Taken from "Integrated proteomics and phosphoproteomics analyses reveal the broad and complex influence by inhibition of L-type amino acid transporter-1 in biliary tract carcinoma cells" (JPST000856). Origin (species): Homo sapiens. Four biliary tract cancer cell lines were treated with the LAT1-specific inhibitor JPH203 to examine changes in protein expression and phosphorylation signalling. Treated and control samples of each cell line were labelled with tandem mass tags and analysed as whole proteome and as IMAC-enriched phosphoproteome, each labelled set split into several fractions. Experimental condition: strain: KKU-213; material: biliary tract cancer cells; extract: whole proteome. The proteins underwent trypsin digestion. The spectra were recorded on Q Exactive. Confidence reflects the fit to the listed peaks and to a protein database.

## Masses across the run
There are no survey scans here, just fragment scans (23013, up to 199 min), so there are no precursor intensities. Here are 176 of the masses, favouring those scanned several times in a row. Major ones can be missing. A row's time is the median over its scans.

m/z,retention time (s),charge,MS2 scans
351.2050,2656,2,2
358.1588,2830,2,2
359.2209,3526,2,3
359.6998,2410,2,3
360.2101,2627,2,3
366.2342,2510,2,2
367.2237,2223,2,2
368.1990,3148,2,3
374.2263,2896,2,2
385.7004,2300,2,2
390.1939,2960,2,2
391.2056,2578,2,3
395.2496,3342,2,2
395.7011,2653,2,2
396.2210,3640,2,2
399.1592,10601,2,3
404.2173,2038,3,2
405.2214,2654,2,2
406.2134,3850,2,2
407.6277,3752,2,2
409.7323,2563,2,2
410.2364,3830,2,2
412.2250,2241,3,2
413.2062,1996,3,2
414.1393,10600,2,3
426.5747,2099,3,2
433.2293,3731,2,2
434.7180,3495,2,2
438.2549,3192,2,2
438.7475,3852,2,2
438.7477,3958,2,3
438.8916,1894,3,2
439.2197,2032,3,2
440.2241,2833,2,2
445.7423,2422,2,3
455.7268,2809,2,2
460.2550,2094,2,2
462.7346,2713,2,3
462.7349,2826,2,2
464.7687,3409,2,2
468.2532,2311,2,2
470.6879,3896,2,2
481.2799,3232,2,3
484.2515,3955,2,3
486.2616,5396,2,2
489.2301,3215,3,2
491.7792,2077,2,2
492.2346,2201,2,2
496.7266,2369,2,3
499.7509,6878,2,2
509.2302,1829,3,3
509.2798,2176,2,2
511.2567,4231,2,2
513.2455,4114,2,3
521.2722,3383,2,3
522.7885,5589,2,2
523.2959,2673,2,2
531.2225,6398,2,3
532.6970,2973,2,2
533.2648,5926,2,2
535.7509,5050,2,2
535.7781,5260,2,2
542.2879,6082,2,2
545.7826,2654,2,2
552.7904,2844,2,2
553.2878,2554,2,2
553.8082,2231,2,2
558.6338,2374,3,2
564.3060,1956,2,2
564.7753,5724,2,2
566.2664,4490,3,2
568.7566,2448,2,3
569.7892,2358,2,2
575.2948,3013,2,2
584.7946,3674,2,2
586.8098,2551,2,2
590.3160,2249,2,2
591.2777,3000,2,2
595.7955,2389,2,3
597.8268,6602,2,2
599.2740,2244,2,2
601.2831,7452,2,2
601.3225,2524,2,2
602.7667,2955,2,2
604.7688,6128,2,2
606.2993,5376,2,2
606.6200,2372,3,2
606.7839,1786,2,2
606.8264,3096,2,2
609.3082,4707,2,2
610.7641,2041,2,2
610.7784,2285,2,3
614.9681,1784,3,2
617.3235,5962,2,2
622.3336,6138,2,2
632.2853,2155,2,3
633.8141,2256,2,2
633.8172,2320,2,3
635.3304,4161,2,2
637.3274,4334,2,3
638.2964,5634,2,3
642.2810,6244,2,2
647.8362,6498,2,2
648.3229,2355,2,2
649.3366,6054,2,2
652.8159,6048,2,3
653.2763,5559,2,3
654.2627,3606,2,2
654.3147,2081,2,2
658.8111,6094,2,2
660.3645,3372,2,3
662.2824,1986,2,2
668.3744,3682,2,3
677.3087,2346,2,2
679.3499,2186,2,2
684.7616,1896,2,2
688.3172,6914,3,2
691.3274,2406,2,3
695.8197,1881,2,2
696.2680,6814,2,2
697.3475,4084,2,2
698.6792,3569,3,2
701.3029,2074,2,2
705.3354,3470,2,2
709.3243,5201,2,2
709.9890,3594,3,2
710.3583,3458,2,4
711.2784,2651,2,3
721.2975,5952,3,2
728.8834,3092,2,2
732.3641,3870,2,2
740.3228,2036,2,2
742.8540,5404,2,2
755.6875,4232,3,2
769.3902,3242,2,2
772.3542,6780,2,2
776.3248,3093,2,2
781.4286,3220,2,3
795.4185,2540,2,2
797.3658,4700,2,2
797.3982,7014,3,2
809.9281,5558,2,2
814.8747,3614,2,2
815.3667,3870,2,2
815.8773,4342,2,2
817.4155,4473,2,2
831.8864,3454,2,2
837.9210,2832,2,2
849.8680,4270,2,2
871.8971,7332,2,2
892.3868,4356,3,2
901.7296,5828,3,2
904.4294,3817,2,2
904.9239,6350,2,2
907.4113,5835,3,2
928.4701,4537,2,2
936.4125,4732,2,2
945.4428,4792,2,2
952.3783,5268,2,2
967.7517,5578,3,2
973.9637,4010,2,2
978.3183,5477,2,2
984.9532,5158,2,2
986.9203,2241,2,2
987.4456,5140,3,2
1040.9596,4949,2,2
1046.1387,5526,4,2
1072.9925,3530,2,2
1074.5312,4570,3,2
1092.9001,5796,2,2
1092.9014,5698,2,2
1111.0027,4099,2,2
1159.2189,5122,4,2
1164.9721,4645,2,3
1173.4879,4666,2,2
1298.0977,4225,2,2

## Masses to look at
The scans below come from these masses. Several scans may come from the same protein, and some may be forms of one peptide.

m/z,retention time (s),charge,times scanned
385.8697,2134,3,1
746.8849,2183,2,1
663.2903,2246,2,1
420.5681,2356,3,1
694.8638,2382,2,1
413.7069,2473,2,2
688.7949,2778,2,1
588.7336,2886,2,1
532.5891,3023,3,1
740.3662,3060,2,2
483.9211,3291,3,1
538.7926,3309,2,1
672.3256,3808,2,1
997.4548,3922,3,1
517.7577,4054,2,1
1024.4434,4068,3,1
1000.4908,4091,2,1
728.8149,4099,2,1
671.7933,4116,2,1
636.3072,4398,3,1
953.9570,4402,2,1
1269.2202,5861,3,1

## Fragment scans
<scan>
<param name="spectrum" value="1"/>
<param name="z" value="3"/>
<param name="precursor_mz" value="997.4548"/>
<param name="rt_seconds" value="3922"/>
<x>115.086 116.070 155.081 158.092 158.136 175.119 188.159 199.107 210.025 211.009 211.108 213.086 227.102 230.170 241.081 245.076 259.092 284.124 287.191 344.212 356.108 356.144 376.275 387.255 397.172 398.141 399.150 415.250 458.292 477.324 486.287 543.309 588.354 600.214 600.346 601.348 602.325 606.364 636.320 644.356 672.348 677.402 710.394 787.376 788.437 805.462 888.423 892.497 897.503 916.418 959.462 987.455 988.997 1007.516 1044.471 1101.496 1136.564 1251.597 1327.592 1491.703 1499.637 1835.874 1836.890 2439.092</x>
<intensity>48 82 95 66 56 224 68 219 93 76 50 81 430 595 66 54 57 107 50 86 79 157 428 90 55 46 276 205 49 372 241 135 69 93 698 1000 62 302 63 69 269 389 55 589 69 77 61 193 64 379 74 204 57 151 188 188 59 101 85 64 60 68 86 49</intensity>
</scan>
ID: [+229.1629]-GGAAGEDEAGGPEGDPEEEDSQAETK[+229.1629] 0.99
Protein: Transforming acidic coiled-coil-containing protein 1 (TACC1, O75410)
Fragment assignments:
- 155.08: internal-GP
- 199.11: internal-PE-28
- 213.09: internal-DP
- 227.10: internal-PE
- 230.17: whole tag
- 241.08: internal-EE-18
- 245.08: internal-ED
- 259.09: internal-EE
- 284.12: internal-GPE
- 287.19: b1
- 344.21: b2
- 356.14: internal-PEE
- 376.28: y1
- 387.26: a3
- 399.15: internal-PEGD
- 415.25: b3
- 458.29: a4
- 477.32: y2
- 486.29: b4
- 543.31: b5
- 588.35: y3-18
- 600.21: internal-PEEED
- 606.36: y3
- 644.36: a6
- 672.35: b6
- 677.40: y4
- 787.38: b7
- 788.44: y5-17
- 805.46: y5
- 888.42: a8
- 892.50: y6
- 916.42: b8
- 959.46: a9
- 987.46: b9
- 1007.52: y7
- 1044.47: b10
- 1101.50: b11
- 1136.56: y8
- 1327.59: b13
- 1491.70: y11
- 1499.64: b15

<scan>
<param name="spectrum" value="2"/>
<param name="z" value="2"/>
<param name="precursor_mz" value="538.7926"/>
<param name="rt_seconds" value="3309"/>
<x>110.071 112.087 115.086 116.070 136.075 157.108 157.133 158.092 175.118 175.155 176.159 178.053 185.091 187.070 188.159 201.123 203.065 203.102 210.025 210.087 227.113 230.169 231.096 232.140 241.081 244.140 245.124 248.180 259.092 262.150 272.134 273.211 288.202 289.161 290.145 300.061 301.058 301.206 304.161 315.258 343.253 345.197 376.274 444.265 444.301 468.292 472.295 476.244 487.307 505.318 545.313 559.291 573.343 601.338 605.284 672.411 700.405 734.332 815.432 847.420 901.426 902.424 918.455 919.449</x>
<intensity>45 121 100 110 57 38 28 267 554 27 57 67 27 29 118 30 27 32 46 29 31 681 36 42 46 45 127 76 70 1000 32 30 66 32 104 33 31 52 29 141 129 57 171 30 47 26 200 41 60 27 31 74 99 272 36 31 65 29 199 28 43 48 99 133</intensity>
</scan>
ID: [+229.1629]-IEEVDSR 0.98
Protein: SH3 and multiple ankyrin repeat domains protein 2 (SHANK2, Q9UPX8) (or a close relative)
Fragment assignments:
- 112.09: R-17 immonium
- 157.11: y1-18
- 158.09: y1-17
- 175.12: y1
- 203.07: internal-DS
- 230.17: whole tag
- 231.10: internal-EE-28
- 241.08: internal-EE-18
- 244.14: y2-18
- 245.12: y2-17
- 259.09: internal-EE
- 262.15: y2
- 315.26: a1
- 343.25: b1
- 444.30: a2
- 472.30: b2
- 476.24: y4
- 573.34: a3
- 601.34: b3
- 605.28: y5
- 672.41: a4
- 700.41: b4
- 734.33: y6
- 815.43: b5

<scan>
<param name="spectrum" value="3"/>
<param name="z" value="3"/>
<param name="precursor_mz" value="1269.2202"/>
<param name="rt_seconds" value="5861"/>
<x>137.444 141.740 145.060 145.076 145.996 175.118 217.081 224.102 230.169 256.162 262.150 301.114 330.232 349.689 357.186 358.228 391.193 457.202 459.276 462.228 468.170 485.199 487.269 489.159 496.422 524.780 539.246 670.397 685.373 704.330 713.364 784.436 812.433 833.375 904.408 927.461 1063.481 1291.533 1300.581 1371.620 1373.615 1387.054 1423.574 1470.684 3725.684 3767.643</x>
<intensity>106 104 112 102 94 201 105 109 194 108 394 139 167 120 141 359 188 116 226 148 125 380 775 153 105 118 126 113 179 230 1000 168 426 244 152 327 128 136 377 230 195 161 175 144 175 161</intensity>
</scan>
ID: [+229.1629]-QEPEVN[+0.9840]GGSGDAVPSGNEVSENMEEEAENQAESR 0.90
Protein: Nuclear autoantigenic sperm protein (NASP, P49321)
Fragment assignments:
- 145.06: internal-GS
- 175.12: y1
- 217.08: internal-SE
- 230.17: whole tag
- 262.15: y2
- 301.11: internal-GNE
- 330.23: a1
- 358.23: b1
- 391.19: y3
- 459.28: a2
- 462.23: y4
- 485.20: internal-PSGNE
- 487.27: b2
- 685.37: a4
- 704.33: y6
- 713.36: b4
- 784.44: a5
- 812.43: b5
- 833.38: y7
- 904.41: y8
- 927.46: b6
- 1291.53: y11
- 1300.58: b11
- 1371.62: b12
- 1470.68: b13

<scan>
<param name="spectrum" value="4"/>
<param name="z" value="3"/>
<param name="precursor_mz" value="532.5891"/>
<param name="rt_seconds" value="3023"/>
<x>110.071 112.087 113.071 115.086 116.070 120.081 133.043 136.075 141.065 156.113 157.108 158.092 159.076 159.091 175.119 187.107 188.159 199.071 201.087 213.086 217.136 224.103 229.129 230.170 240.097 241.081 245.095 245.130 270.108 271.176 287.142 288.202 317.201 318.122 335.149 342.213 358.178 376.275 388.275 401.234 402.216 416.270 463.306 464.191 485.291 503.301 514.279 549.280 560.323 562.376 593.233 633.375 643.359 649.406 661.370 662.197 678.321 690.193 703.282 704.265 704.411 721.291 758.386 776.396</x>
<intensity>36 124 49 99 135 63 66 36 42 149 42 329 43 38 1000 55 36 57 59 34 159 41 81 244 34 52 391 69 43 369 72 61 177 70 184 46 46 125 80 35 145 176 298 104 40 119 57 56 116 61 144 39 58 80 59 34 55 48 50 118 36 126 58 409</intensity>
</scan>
ID: [+229.1629]-SVSGTDVQEEC[+57.0215]R 0.99
Protein: Nuclear autoantigenic sperm protein (NASP, P49321)
Fragment assignments:
- 112.09: R-17 immonium
- 133.04: C(cam) immonium
- 141.07: internal-GT-18
- 157.11: y1-18
- 158.09: y1-17
- 159.08: internal-GT
- 175.12: y1
- 187.11: internal-VS
- 230.17: whole tag
- 317.20: b1
- 318.12: y2-17
- 335.15: y2
- 388.28: a2
- 416.27: b2
- 464.19: y3
- 485.29: b3-18
- 503.30: b3
- 560.32: b4
- 593.23: y4
- 633.38: a5
- 643.36: b5-18
- 661.37: b5
- 703.28: y5-18
- 704.27: y5-17
- 721.29: y5
- 758.39: b6-18
- 776.40: b6

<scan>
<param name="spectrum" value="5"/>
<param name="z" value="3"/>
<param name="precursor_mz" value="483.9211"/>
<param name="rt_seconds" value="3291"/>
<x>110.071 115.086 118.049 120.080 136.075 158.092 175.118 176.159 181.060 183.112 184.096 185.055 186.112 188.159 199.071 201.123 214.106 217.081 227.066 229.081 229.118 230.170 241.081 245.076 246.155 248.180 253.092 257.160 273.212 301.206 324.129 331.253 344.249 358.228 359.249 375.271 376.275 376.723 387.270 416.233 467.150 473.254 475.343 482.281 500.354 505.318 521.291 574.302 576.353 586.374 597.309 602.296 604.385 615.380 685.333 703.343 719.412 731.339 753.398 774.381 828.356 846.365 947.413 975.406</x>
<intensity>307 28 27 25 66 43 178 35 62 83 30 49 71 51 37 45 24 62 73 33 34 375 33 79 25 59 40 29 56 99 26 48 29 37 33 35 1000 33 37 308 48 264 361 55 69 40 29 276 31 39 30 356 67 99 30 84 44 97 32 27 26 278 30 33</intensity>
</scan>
ID: [+229.1629]-ADGEEDEVK[+229.1629] 0.99
Protein: Spliceosome associated factor 3, U4/U6 recycling protein (SART3, Q15020)
Fragment assignments:
- 201.12: internal-EV-28
- 217.08: internal-ED-28
- 227.07: internal-ED-18
- 229.12: internal-EV
- 230.17: whole tag
- 245.08: internal-ED
- 273.21: a1
- 301.21: b1
- 359.25: y1-17
- 376.28: y1
- 416.23: b2
- 473.25: b3
- 475.34: y2
- 574.30: a4
- 586.37: y3-18
- 602.30: b4
- 604.39: y3
- 703.34: a5
- 719.41: y4
- 731.34: b5
- 828.36: b6-18
- 846.37: b6
- 947.41: a7
- 975.41: b7

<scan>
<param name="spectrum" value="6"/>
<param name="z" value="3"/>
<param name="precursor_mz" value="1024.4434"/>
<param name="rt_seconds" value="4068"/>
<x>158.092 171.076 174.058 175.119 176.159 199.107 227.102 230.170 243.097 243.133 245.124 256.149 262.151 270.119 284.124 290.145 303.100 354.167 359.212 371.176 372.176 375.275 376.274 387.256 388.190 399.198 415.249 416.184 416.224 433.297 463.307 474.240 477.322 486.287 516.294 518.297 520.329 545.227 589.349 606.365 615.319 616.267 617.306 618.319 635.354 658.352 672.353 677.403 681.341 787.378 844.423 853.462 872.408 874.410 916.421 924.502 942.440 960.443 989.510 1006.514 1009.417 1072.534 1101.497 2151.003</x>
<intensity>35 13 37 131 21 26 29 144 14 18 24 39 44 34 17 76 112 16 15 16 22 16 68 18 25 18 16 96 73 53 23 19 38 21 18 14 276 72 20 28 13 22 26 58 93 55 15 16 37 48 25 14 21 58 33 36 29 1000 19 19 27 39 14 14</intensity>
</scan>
ID: [+229.1629]-GGAAGEDEAGGPEGDPEEEDS[+79.9663]QAETK[+229.1629] with an M+1 precursor 0.90
Protein: Transforming acidic coiled-coil-containing protein 1 (TACC1, O75410)
Fragment assignments:
- 230.17: whole tag
- 376.27: y1
- 387.26: a3
- 415.25: b3
- 477.32: y2
- 486.29: b4
- 606.37: y3
- 672.35: b6
- 677.40: y4
- 787.38: b7
- 916.42: b8
- 989.51: y7-98
- 1101.50: b11

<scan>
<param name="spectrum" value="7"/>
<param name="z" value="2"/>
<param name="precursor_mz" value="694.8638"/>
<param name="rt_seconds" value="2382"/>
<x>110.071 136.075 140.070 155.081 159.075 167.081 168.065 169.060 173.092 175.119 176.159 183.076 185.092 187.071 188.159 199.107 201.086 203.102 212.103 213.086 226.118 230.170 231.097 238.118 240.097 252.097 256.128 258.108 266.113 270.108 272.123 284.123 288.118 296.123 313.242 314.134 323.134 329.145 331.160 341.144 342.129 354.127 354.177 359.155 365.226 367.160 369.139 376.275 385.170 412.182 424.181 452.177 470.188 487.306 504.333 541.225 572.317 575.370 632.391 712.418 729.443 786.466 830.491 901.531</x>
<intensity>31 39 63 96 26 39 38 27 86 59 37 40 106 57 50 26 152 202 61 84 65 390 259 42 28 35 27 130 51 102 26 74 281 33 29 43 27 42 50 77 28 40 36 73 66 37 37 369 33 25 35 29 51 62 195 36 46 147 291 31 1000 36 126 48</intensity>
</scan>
ID: TEGAEATPGAQK[+229.1629] 0.99
Protein: Gamma-interferon-inducible protein 16 (IFI16, Q16666)
Fragment assignments:
- 155.08: internal-PG
- 159.08: internal-EG-28
- 169.06: internal-EG-18
- 173.09: internal-AT
- 183.08: internal-AE-18
- 187.07: internal-EG
- 199.11: internal-TP
- 201.09: internal-AE
- 203.10: a2
- 213.09: b2-18
- 226.12: internal-PGA
- 230.17: whole tag
- 231.10: b2
- 238.12: internal-TPG-18
- 240.10: internal-EGA-18
- 256.13: internal-TPG
- 258.11: internal-EGA
- 270.11: b3-18
- 272.12: internal-AEA
- 288.12: b3
- 329.15: internal-GAEA
- 331.16: a4
- 341.14: b4-18
- 354.18: internal-PGAQ
- 359.16: b4
- 376.28: y1
- 470.19: b5-18
- 487.31: y2-17
- 504.33: y2
- 541.23: b6-18
- 575.37: y3
- 632.39: y4
- 712.42: y5-17
- 729.44: y5
- 830.49: y6
- 901.53: y7

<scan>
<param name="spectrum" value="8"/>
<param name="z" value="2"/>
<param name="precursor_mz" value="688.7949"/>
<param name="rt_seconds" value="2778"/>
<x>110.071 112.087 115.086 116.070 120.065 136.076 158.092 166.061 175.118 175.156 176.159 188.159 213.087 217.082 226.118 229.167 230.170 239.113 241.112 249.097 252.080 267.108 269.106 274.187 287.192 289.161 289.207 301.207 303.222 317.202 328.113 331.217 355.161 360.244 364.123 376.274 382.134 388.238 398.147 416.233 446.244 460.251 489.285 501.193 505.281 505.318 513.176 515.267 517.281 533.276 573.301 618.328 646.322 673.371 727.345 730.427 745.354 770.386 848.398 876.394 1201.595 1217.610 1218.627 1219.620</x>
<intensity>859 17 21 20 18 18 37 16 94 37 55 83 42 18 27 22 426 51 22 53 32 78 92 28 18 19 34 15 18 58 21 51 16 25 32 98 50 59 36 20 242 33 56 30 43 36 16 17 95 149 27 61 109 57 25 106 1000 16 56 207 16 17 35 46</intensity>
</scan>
ID: [+229.1629]-TDSPDMHEDT 0.99
Protein: DET1- and DDB1-associated protein 1 (DDA1, Q9BW61)
Fragment assignments:
- 110.07: H immonium
- 120.07: y1
- 213.09: internal-PD
- 217.08: y2-18
- 230.17: whole tag
- 239.11: internal-HE-28
- 241.11: internal-MH-28
- 249.10: internal-HE-18
- 267.11: internal-HE
- 269.11: internal-MH
- 303.22: a1
- 331.22: b1
- 364.12: internal-HED-18
- 382.13: internal-HED
- 398.15: internal-MHE
- 446.24: b2
- 501.19: y4
- 505.28: a3
- 513.18: internal-DMHE
- 515.27: b3-18
- 533.28: b3
- 727.35: b5-18
- 745.35: b5
- 848.40: a6
- 876.39: b6

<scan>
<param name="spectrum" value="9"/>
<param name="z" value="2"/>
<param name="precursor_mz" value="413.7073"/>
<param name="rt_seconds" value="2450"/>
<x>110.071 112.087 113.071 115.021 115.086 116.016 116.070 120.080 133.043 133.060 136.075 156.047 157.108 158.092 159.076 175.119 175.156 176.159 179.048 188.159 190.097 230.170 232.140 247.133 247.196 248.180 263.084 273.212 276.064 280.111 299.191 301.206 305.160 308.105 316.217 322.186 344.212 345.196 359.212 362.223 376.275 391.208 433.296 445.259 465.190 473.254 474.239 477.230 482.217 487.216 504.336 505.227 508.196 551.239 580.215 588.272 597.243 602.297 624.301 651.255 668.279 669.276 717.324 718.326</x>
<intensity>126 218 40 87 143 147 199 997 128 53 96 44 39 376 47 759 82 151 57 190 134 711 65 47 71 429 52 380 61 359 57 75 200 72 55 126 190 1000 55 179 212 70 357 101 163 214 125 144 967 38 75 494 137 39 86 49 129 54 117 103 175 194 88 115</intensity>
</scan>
ID: unidentified

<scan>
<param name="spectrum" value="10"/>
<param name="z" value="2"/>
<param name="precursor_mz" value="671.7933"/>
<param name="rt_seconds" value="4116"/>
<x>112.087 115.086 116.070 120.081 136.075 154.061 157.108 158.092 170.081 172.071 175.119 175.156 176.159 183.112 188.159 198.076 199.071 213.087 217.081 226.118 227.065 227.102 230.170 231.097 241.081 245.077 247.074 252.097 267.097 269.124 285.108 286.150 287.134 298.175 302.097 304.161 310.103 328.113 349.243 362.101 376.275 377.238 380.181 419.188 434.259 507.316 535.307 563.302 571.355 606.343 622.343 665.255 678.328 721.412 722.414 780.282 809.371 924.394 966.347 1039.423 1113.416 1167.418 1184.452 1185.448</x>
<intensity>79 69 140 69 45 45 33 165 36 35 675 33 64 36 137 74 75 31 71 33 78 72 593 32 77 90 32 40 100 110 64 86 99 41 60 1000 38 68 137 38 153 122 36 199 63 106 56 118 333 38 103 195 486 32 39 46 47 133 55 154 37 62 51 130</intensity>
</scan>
ID: [+229.1629]-FGEDMDDER 0.99
Protein: Polyadenylate-binding protein 1 (PABPC1, P11940) (or a close relative)
Fragment assignments:
- 112.09: R-17 immonium
- 120.08: F immonium
- 157.11: y1-18
- 158.09: y1-17
- 175.12: y1
- 217.08: internal-ED-28
- 227.07: internal-ED-18
- 230.17: whole tag
- 245.08: internal-ED
- 247.07: internal-DM
- 286.15: y2-18
- 287.13: y2-17
- 302.10: internal-GED
- 304.16: y2
- 349.24: a1
- 362.10: internal-DMD
- 377.24: b1
- 419.19: y3
- 434.26: b2
- 535.31: a3
- 563.30: b3
- 665.26: y5
- 678.33: b4
- 780.28: y6
- 809.37: b5
- 924.39: b6
- 966.35: y8
- 1039.42: b7

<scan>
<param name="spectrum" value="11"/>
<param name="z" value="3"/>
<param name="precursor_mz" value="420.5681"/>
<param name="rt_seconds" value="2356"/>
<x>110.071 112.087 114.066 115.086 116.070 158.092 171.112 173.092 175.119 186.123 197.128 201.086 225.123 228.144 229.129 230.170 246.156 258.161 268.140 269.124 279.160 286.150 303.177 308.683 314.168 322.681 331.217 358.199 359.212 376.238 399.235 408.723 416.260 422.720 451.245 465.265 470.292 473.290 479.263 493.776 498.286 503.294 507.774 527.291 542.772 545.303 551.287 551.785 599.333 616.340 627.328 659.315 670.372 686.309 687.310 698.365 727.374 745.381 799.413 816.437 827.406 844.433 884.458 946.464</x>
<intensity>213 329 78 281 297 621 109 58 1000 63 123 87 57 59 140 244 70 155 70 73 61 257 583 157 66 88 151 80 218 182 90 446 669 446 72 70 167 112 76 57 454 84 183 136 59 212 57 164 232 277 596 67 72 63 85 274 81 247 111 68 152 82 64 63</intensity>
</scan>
ID: [+229.1629]-EREAELGAR 0.99
Protein: Polyadenylate-binding protein 1 (PABPC1, P11940) (or a close relative)
Fragment assignments:
- 112.09: R-17 immonium
- 158.09: y1-17
- 171.11: internal-LG
- 173.09: internal-EA-28
- 175.12: y1
- 201.09: internal-EA
- 228.14: y2-18
- 229.13: y2-17
- 230.17: whole tag
- 246.16: y2
- 258.16: b2^2
- 286.15: y3-17
- 303.18: y3
- 314.17: b3-17^2
- 322.68: b3^2
- 331.22: a1
- 358.20: b4^2
- 359.21: b1
- 399.24: y4-17
- 416.26: y4
- 422.72: b5^2
- 451.25: y8^2
- 479.26: b6^2
- 498.29: b2-17
- 507.77: b7^2
- 527.29: y5-18
- 545.30: y5
- 616.34: y6
- 627.33: b3-17
- 698.37: b4-17
- 727.37: y7-18
- 745.38: y7
- 816.44: a5
- 827.41: b5-17
- 844.43: b5
- 884.46: y8-17

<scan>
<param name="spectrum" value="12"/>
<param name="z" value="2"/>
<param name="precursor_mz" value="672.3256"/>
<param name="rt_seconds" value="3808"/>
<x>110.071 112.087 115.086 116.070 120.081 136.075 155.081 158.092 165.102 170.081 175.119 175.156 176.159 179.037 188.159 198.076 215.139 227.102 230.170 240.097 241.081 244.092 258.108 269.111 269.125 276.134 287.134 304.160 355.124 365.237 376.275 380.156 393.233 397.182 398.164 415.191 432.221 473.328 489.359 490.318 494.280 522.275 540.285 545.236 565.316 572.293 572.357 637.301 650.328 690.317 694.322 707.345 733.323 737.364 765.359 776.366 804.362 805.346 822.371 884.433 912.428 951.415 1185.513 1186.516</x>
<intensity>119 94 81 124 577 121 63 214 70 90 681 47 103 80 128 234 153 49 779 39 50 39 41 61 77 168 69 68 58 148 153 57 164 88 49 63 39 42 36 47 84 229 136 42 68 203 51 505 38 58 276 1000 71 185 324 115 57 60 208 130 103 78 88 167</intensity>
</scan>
ID: [+229.1629]-YEENFQER 0.99
Protein: Alpha-protein kinase 2 (ALPK2, Q86TB3)
Fragment assignments:
- 112.09: R-17 immonium
- 120.08: F immonium
- 136.08: Y immonium
- 158.09: y1-17
- 175.12: y1
- 230.17: whole tag
- 287.13: y2-17
- 304.16: y2
- 365.24: a1
- 393.23: b1
- 415.19: y3-17
- 432.22: y3
- 494.28: a2
- 522.28: b2
- 737.36: a4
- 765.36: b4
- 804.36: y6-18
- 805.35: y6-17
- 822.37: y6
- 884.43: a5
- 912.43: b5
- 951.42: y7

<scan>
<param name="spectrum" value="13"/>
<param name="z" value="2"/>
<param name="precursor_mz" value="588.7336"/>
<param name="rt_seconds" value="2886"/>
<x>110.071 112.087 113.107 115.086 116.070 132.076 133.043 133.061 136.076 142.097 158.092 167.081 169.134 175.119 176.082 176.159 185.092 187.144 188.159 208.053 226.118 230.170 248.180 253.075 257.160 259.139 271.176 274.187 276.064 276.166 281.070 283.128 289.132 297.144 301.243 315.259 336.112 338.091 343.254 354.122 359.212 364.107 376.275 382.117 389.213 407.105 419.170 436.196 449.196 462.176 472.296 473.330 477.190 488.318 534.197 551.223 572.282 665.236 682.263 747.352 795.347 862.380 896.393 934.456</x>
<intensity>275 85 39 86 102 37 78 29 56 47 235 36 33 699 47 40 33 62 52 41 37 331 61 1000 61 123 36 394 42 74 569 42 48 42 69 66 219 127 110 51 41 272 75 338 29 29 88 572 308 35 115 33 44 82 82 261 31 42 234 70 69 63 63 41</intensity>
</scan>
ID: not identified

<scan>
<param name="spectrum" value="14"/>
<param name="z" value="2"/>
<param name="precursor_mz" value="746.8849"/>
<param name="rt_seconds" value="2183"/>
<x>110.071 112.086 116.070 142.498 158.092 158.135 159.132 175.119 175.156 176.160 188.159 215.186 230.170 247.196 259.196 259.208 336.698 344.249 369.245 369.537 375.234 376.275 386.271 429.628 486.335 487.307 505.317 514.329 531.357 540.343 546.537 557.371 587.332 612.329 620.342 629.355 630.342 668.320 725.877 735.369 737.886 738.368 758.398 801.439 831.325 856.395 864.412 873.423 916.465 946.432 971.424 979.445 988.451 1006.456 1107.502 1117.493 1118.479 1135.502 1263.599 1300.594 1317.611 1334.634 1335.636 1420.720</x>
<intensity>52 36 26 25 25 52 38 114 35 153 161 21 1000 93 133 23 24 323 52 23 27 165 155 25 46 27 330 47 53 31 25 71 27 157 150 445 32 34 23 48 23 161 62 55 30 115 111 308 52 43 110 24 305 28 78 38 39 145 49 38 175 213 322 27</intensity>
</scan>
ID: [+229.1629]-RGADEDDEK[+229.1629] 0.99
Protein: Spliceosome associated factor 3, U4/U6 recycling protein (SART3, Q15020)
Fragment assignments:
- 112.09: R-17 immonium
- 230.17: whole tag
- 376.28: y1
- 386.27: b1
- 486.34: a3
- 487.31: y2-18
- 505.32: y2
- 514.33: b3
- 612.33: b4-17
- 620.34: y3
- 629.36: b4
- 735.37: y4
- 738.37: p-17^2
- 758.40: b5
- 856.40: b6-17
- 864.41: y5
- 873.42: b6
- 971.42: b7-17
- 979.45: y6
- 988.45: b7
- 1107.50: y8
- 1117.49: b8

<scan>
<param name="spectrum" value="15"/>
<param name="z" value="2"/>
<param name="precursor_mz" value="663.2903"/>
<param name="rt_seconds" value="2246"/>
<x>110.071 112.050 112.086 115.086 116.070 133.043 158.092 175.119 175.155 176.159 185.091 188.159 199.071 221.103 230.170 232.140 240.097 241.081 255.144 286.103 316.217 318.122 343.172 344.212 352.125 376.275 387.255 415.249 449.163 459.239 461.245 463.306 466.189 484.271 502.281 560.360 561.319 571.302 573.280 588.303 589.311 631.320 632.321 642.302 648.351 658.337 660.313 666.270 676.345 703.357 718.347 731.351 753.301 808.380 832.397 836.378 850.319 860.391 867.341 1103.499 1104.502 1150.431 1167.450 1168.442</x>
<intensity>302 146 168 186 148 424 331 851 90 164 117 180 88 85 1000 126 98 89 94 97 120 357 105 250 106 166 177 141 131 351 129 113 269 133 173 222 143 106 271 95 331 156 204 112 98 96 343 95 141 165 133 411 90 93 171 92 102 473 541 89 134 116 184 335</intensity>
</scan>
ID: [+229.1629]-NDNSAEMC[+57.0215]R 0.99
Protein: Tumor necrosis factor receptor superfamily member 10A (TNFRSF10A, O00220)
Fragment assignments:
- 112.09: R-17 immonium
- 133.04: C(cam) immonium
- 158.09: y1-17
- 175.12: y1
- 230.17: whole tag
- 316.22: a1
- 318.12: y2-17
- 344.21: b1
- 449.16: y3-17
- 459.24: b2
- 466.19: y3
- 573.28: b3
- 632.32: a4
- 642.30: b4-18
- 660.31: b4
- 666.27: y5
- 703.36: a5
- 731.35: b5
- 753.30: y6
- 832.40: a6
- 850.32: y7-17
- 860.39: b6
- 867.34: y7

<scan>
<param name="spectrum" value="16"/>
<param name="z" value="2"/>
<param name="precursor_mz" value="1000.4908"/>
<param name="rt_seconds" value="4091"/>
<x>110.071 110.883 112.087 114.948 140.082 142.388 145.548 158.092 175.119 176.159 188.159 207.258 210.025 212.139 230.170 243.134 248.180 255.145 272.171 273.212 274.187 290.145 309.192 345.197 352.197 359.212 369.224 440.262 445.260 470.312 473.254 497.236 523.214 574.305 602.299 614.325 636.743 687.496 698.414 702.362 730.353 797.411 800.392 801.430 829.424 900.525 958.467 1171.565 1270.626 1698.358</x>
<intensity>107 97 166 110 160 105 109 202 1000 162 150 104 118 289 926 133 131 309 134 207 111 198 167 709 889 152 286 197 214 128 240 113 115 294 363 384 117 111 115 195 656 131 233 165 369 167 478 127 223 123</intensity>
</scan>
ID: [+229.1629]-DQEQVELEGESSAPPR 0.99
Protein: DET1- and DDB1-associated protein 1 (DDA1, Q9BW61)
Fragment assignments:
- 112.09: R-17 immonium
- 158.09: y1-17
- 175.12: y1
- 230.17: whole tag
- 243.13: internal-EL
- 255.15: y2-17
- 272.17: y2
- 345.20: b1
- 352.20: y3-17
- 369.22: y3
- 440.26: y4
- 445.26: a2
- 473.25: b2
- 574.31: a3
- 602.30: b3
- 614.33: y6
- 702.36: a4
- 730.35: b4
- 800.39: y8
- 801.43: a5
- 829.42: b5
- 958.47: b6
- 1171.57: y11
- 1270.63: y12

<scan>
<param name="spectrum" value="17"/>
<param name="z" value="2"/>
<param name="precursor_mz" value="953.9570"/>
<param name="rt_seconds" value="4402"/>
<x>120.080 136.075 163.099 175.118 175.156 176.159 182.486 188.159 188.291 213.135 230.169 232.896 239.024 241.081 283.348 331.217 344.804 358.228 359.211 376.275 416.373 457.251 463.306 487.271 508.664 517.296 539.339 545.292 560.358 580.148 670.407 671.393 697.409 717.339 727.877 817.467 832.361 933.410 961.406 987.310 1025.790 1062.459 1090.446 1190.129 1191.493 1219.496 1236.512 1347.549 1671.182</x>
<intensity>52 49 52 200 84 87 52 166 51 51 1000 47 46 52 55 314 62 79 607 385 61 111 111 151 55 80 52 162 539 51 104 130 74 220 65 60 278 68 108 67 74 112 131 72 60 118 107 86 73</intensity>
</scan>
ID: [+229.1629]-EWGDDEEEQPSK[+229.1629] 0.99
Protein: Spliceosome associated factor 3, U4/U6 recycling protein (SART3, Q15020)
Fragment assignments:
- 230.17: whole tag
- 331.22: a1
- 359.21: b1
- 376.28: y1
- 463.31: y2
- 517.30: a2
- 545.29: b2
- 560.36: y3
- 670.41: y4-18
- 671.39: y4-17
- 717.34: b4
- 817.47: y5
- 832.36: b5
- 933.41: a6
- 961.41: b6
- 1062.46: a7
- 1090.45: b7
- 1191.49: a8
- 1219.50: b8
- 1347.55: b9

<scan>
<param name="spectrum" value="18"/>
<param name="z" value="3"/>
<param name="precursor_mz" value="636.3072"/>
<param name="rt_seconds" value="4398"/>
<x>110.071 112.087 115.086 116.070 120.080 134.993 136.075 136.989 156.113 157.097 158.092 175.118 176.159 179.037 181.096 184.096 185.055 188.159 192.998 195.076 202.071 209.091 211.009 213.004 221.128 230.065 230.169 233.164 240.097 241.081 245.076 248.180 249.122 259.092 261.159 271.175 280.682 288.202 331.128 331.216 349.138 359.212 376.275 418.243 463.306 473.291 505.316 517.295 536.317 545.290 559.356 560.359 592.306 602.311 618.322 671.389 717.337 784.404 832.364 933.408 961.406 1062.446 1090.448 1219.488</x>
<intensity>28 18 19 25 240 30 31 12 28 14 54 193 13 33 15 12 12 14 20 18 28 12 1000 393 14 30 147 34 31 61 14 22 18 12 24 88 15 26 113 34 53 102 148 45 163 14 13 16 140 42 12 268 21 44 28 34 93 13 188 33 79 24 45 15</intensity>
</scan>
The same neutral mass as scan 17, at another charge and at about the same time. Shared peaks include that scan's b4, b5, b6, b7, b8, y1, y2 and y3.
ID: [+229.1629]-EWGDDEEEQPSK[+229.1629] 0.99
Protein: Spliceosome associated factor 3, U4/U6 recycling protein (SART3, Q15020)
Fragment assignments:
- 230.17: whole tag
- 280.68: y3^2
- 331.22: a1
- 359.21: b1
- 376.28: y1
- 463.31: y2
- 517.30: a2
- 545.29: b2
- 560.36: y3
- 602.31: b3
- 671.39: y4-17
- 717.34: b4
- 832.36: b5
- 933.41: a6
- 961.41: b6
- 1062.45: a7
- 1090.45: b7
- 1219.49: b8

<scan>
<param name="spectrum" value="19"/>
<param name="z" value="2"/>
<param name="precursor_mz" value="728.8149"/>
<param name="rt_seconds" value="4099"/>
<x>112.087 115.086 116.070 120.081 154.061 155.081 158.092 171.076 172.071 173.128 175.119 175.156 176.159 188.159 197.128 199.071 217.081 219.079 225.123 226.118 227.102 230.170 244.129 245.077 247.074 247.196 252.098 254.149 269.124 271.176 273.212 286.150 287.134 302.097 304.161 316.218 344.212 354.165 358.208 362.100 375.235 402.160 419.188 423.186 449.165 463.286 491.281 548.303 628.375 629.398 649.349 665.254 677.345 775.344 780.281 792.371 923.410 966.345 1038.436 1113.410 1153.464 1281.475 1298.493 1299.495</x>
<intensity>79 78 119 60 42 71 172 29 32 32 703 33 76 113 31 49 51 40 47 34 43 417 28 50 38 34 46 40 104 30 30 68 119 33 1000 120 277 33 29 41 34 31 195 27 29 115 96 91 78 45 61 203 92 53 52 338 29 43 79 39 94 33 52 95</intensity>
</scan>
Relative to scan 10, the neutral mass is about 114.04 Da heavier. Recurring here: that scan's y1, y2, y3, y5, y6 and y8. Shifted by that mass: scan 10's b1 to 491.28 (b2 here), b2 to 548.30 (b3 here), b3 to 677.35 (b4 here), b4 to 792.37 (b5 here), b5 to 923.41 (b6 here).
ID: [+229.1629]-NFGEDMDDER 0.99
Protein: Polyadenylate-binding protein 1 (PABPC1, P11940) (or a close relative)
Fragment assignments:
- 112.09: R-17 immonium
- 120.08: F immonium
- 158.09: y1-17
- 175.12: y1
- 217.08: internal-ED-28
- 219.08: internal-DM-28
- 230.17: whole tag
- 245.08: internal-ED
- 247.07: internal-DM
- 286.15: y2-18
- 287.13: y2-17
- 302.10: internal-GED
- 304.16: y2
- 316.22: a1
- 344.21: b1
- 362.10: internal-DMD
- 402.16: y3-17
- 419.19: y3
- 449.17: internal-FGED
- 463.29: a2
- 491.28: b2
- 548.30: b3
- 649.35: a4
- 665.25: y5
- 677.35: b4
- 775.34: b5-17
- 780.28: y6
- 792.37: b5
- 923.41: b6
- 966.35: y8
- 1038.44: b7
- 1113.41: y9
- 1153.46: b8

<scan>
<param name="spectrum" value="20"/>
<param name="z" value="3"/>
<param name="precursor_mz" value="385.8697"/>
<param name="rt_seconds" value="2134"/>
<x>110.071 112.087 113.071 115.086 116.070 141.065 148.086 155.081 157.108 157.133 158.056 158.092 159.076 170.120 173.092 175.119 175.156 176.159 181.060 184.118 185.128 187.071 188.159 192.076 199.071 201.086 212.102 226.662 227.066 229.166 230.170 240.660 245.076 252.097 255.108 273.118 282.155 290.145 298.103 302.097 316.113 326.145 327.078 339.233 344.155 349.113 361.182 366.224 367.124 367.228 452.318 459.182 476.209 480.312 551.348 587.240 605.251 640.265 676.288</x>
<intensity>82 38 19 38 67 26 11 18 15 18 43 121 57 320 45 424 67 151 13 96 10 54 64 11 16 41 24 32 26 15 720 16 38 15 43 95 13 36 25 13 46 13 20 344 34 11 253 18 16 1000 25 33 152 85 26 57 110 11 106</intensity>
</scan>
ID: [+229.1629]-HIAEDADR 0.99
Protein: Tropomyosin alpha-1 chain (TPM1, P09493)
Fragment assignments:
- 110.07: H immonium
- 112.09: R-17 immonium
- 157.11: y1-18
- 157.13: internal-IA-28
- 158.09: y1-17
- 159.08: internal-DA-28
- 173.09: internal-AE-28
- 175.12: y1
- 184.12: b1^2
- 185.13: internal-IA
- 187.07: internal-DA
- 201.09: internal-AE
- 227.07: internal-ED-18
- 230.17: whole tag
- 240.66: b2^2
- 245.08: internal-ED
- 273.12: y2-17
- 290.15: y2
- 298.10: internal-AED-18
- 302.10: internal-DAD
- 316.11: internal-AED
- 339.23: a1
- 344.16: y3-17
- 361.18: y3
- 367.23: b1
- 452.32: a2
- 459.18: y4-17
- 476.21: y4
- 480.31: b2
- 551.35: b3
- 587.24: y5-18
- 605.25: y5
- 676.29: y6

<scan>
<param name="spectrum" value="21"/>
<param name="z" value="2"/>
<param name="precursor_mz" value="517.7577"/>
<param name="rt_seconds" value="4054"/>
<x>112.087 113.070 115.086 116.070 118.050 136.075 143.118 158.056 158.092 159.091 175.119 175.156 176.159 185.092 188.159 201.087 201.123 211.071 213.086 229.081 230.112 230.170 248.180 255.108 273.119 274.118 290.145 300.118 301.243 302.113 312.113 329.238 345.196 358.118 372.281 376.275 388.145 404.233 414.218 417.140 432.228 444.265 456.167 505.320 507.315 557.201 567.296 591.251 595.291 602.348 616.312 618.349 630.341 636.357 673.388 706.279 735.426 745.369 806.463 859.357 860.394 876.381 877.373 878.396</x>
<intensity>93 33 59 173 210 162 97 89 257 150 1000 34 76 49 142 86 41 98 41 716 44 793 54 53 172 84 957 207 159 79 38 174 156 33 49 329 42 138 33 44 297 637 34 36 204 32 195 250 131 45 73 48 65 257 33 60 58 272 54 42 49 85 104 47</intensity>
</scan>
ID: no confident match

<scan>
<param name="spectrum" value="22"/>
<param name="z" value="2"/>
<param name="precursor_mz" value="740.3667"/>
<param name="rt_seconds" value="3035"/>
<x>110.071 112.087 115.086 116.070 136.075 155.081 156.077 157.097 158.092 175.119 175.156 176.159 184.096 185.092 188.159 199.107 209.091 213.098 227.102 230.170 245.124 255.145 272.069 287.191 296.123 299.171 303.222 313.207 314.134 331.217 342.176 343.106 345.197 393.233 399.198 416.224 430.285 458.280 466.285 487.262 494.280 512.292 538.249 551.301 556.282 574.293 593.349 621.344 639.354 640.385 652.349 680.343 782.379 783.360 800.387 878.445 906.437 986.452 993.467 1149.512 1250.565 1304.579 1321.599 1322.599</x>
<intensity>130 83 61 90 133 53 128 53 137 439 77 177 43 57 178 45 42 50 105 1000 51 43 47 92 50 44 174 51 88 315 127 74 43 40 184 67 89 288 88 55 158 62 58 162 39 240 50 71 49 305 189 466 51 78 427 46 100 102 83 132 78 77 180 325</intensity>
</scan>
ID: [+229.1629]-TYGEPESAGPSR 0.99
Protein: Emerin (EMD, P50402)
Fragment assignments:
- 112.09: R-17 immonium
- 136.08: Y immonium
- 155.08: internal-GP
- 157.10: internal-PS-28
- 158.09: y1-17
- 175.12: y1
- 185.09: internal-PS
- 199.11: internal-EP-28
- 209.09: internal-EP-18
- 227.10: internal-EP
- 230.17: whole tag
- 245.12: y2-17
- 296.12: internal-PES-18
- 303.22: a1
- 314.13: internal-PES
- 331.22: b1
- 342.18: y3-17
- 399.20: y4-17
- 416.22: y4
- 466.29: a2
- 487.26: y5
- 494.28: b2
- 551.30: b3
- 556.28: y6-18
- 574.29: y6
- 652.35: a4
- 680.34: b4
- 782.38: y8-18
- 783.36: y8-17
- 800.39: y8
- 878.45: a6
- 906.44: b6
- 986.45: y10
- 993.47: b7
- 1149.51: y11

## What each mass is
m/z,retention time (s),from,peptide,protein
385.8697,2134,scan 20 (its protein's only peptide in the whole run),[+229.1629]-HIAEDADR,TPM1 (rests on one peptide)
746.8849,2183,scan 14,[+229.1629]-RGADEDDEK[+229.1629],SART3
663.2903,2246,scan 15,[+229.1629]-NDNSAEMC[+57.0215]R,TNFRSF10A
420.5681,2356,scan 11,[+229.1629]-EREAELGAR,PABPC1 (or a close relative)
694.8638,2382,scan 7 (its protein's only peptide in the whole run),TEGAEATPGAQK[+229.1629],IFI16 (rests on one peptide)
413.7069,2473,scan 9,no label,-
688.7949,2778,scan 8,[+229.1629]-TDSPDMHEDT,DDA1
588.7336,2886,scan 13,no label,-
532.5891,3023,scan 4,[+229.1629]-SVSGTDVQEEC[+57.0215]R,NASP
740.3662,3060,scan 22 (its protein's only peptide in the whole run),[+229.1629]-TYGEPESAGPSR,EMD (rests on one peptide)
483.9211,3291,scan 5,[+229.1629]-ADGEEDEVK[+229.1629],SART3
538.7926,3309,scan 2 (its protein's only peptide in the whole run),[+229.1629]-IEEVDSR,SHANK2 (or a close relative) (rests on one peptide)
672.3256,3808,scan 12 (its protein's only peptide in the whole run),[+229.1629]-YEENFQER,ALPK2 (rests on one peptide)
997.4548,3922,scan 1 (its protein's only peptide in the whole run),[+229.1629]-GGAAGEDEAGGPEGDPEEEDSQAETK[+229.1629],TACC1 (rests on one peptide)
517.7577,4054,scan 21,no label,-
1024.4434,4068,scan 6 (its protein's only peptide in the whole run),[+229.1629]-GGAAGEDEAGGPEGDPEEEDS[+79.9663]QAETK[+229.1629] with an M+1 precursor,TACC1 (rests on one peptide)
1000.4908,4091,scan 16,[+229.1629]-DQEQVELEGESSAPPR,DDA1
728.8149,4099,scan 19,[+229.1629]-NFGEDMDDER,PABPC1 (or a close relative)
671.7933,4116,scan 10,[+229.1629]-FGEDMDDER,PABPC1 (or a close relative)
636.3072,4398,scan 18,[+229.1629]-EWGDDEEEQPSK[+229.1629],SART3
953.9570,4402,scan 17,[+229.1629]-EWGDDEEEQPSK[+229.1629],SART3
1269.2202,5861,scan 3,[+229.1629]-QEPEVN[+0.9840]GGSGDAVPSGNEVSENMEEEAENQAESR,NASP

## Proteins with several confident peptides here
- Scans 3 and 4: 2 peptides of Nuclear autoantigenic sperm protein (NASP, P49321). These scans cover residues 244-255 and 737-770 of its 788 residues.
- Scans 5, 14, 17 and 18: 3 peptides of Spliceosome associated factor 3, U4/U6 recycling protein (SART3, Q15020). These scans cover residues 22-30 and 623-643 of its 963 residues.
- Scans 8 and 16: 2 peptides of DET1- and DDB1-associated protein 1 (DDA1, Q9BW61). These scans cover residues 73-88 and 93-102 of its 102 residues.
- Scans 10, 11 and 19: 3 peptides of Polyadenylate-binding protein 1 (PABPC1, P11940). These scans cover residues 178-186 and 197-206 of its 636 residues. Each could also come from a close relative.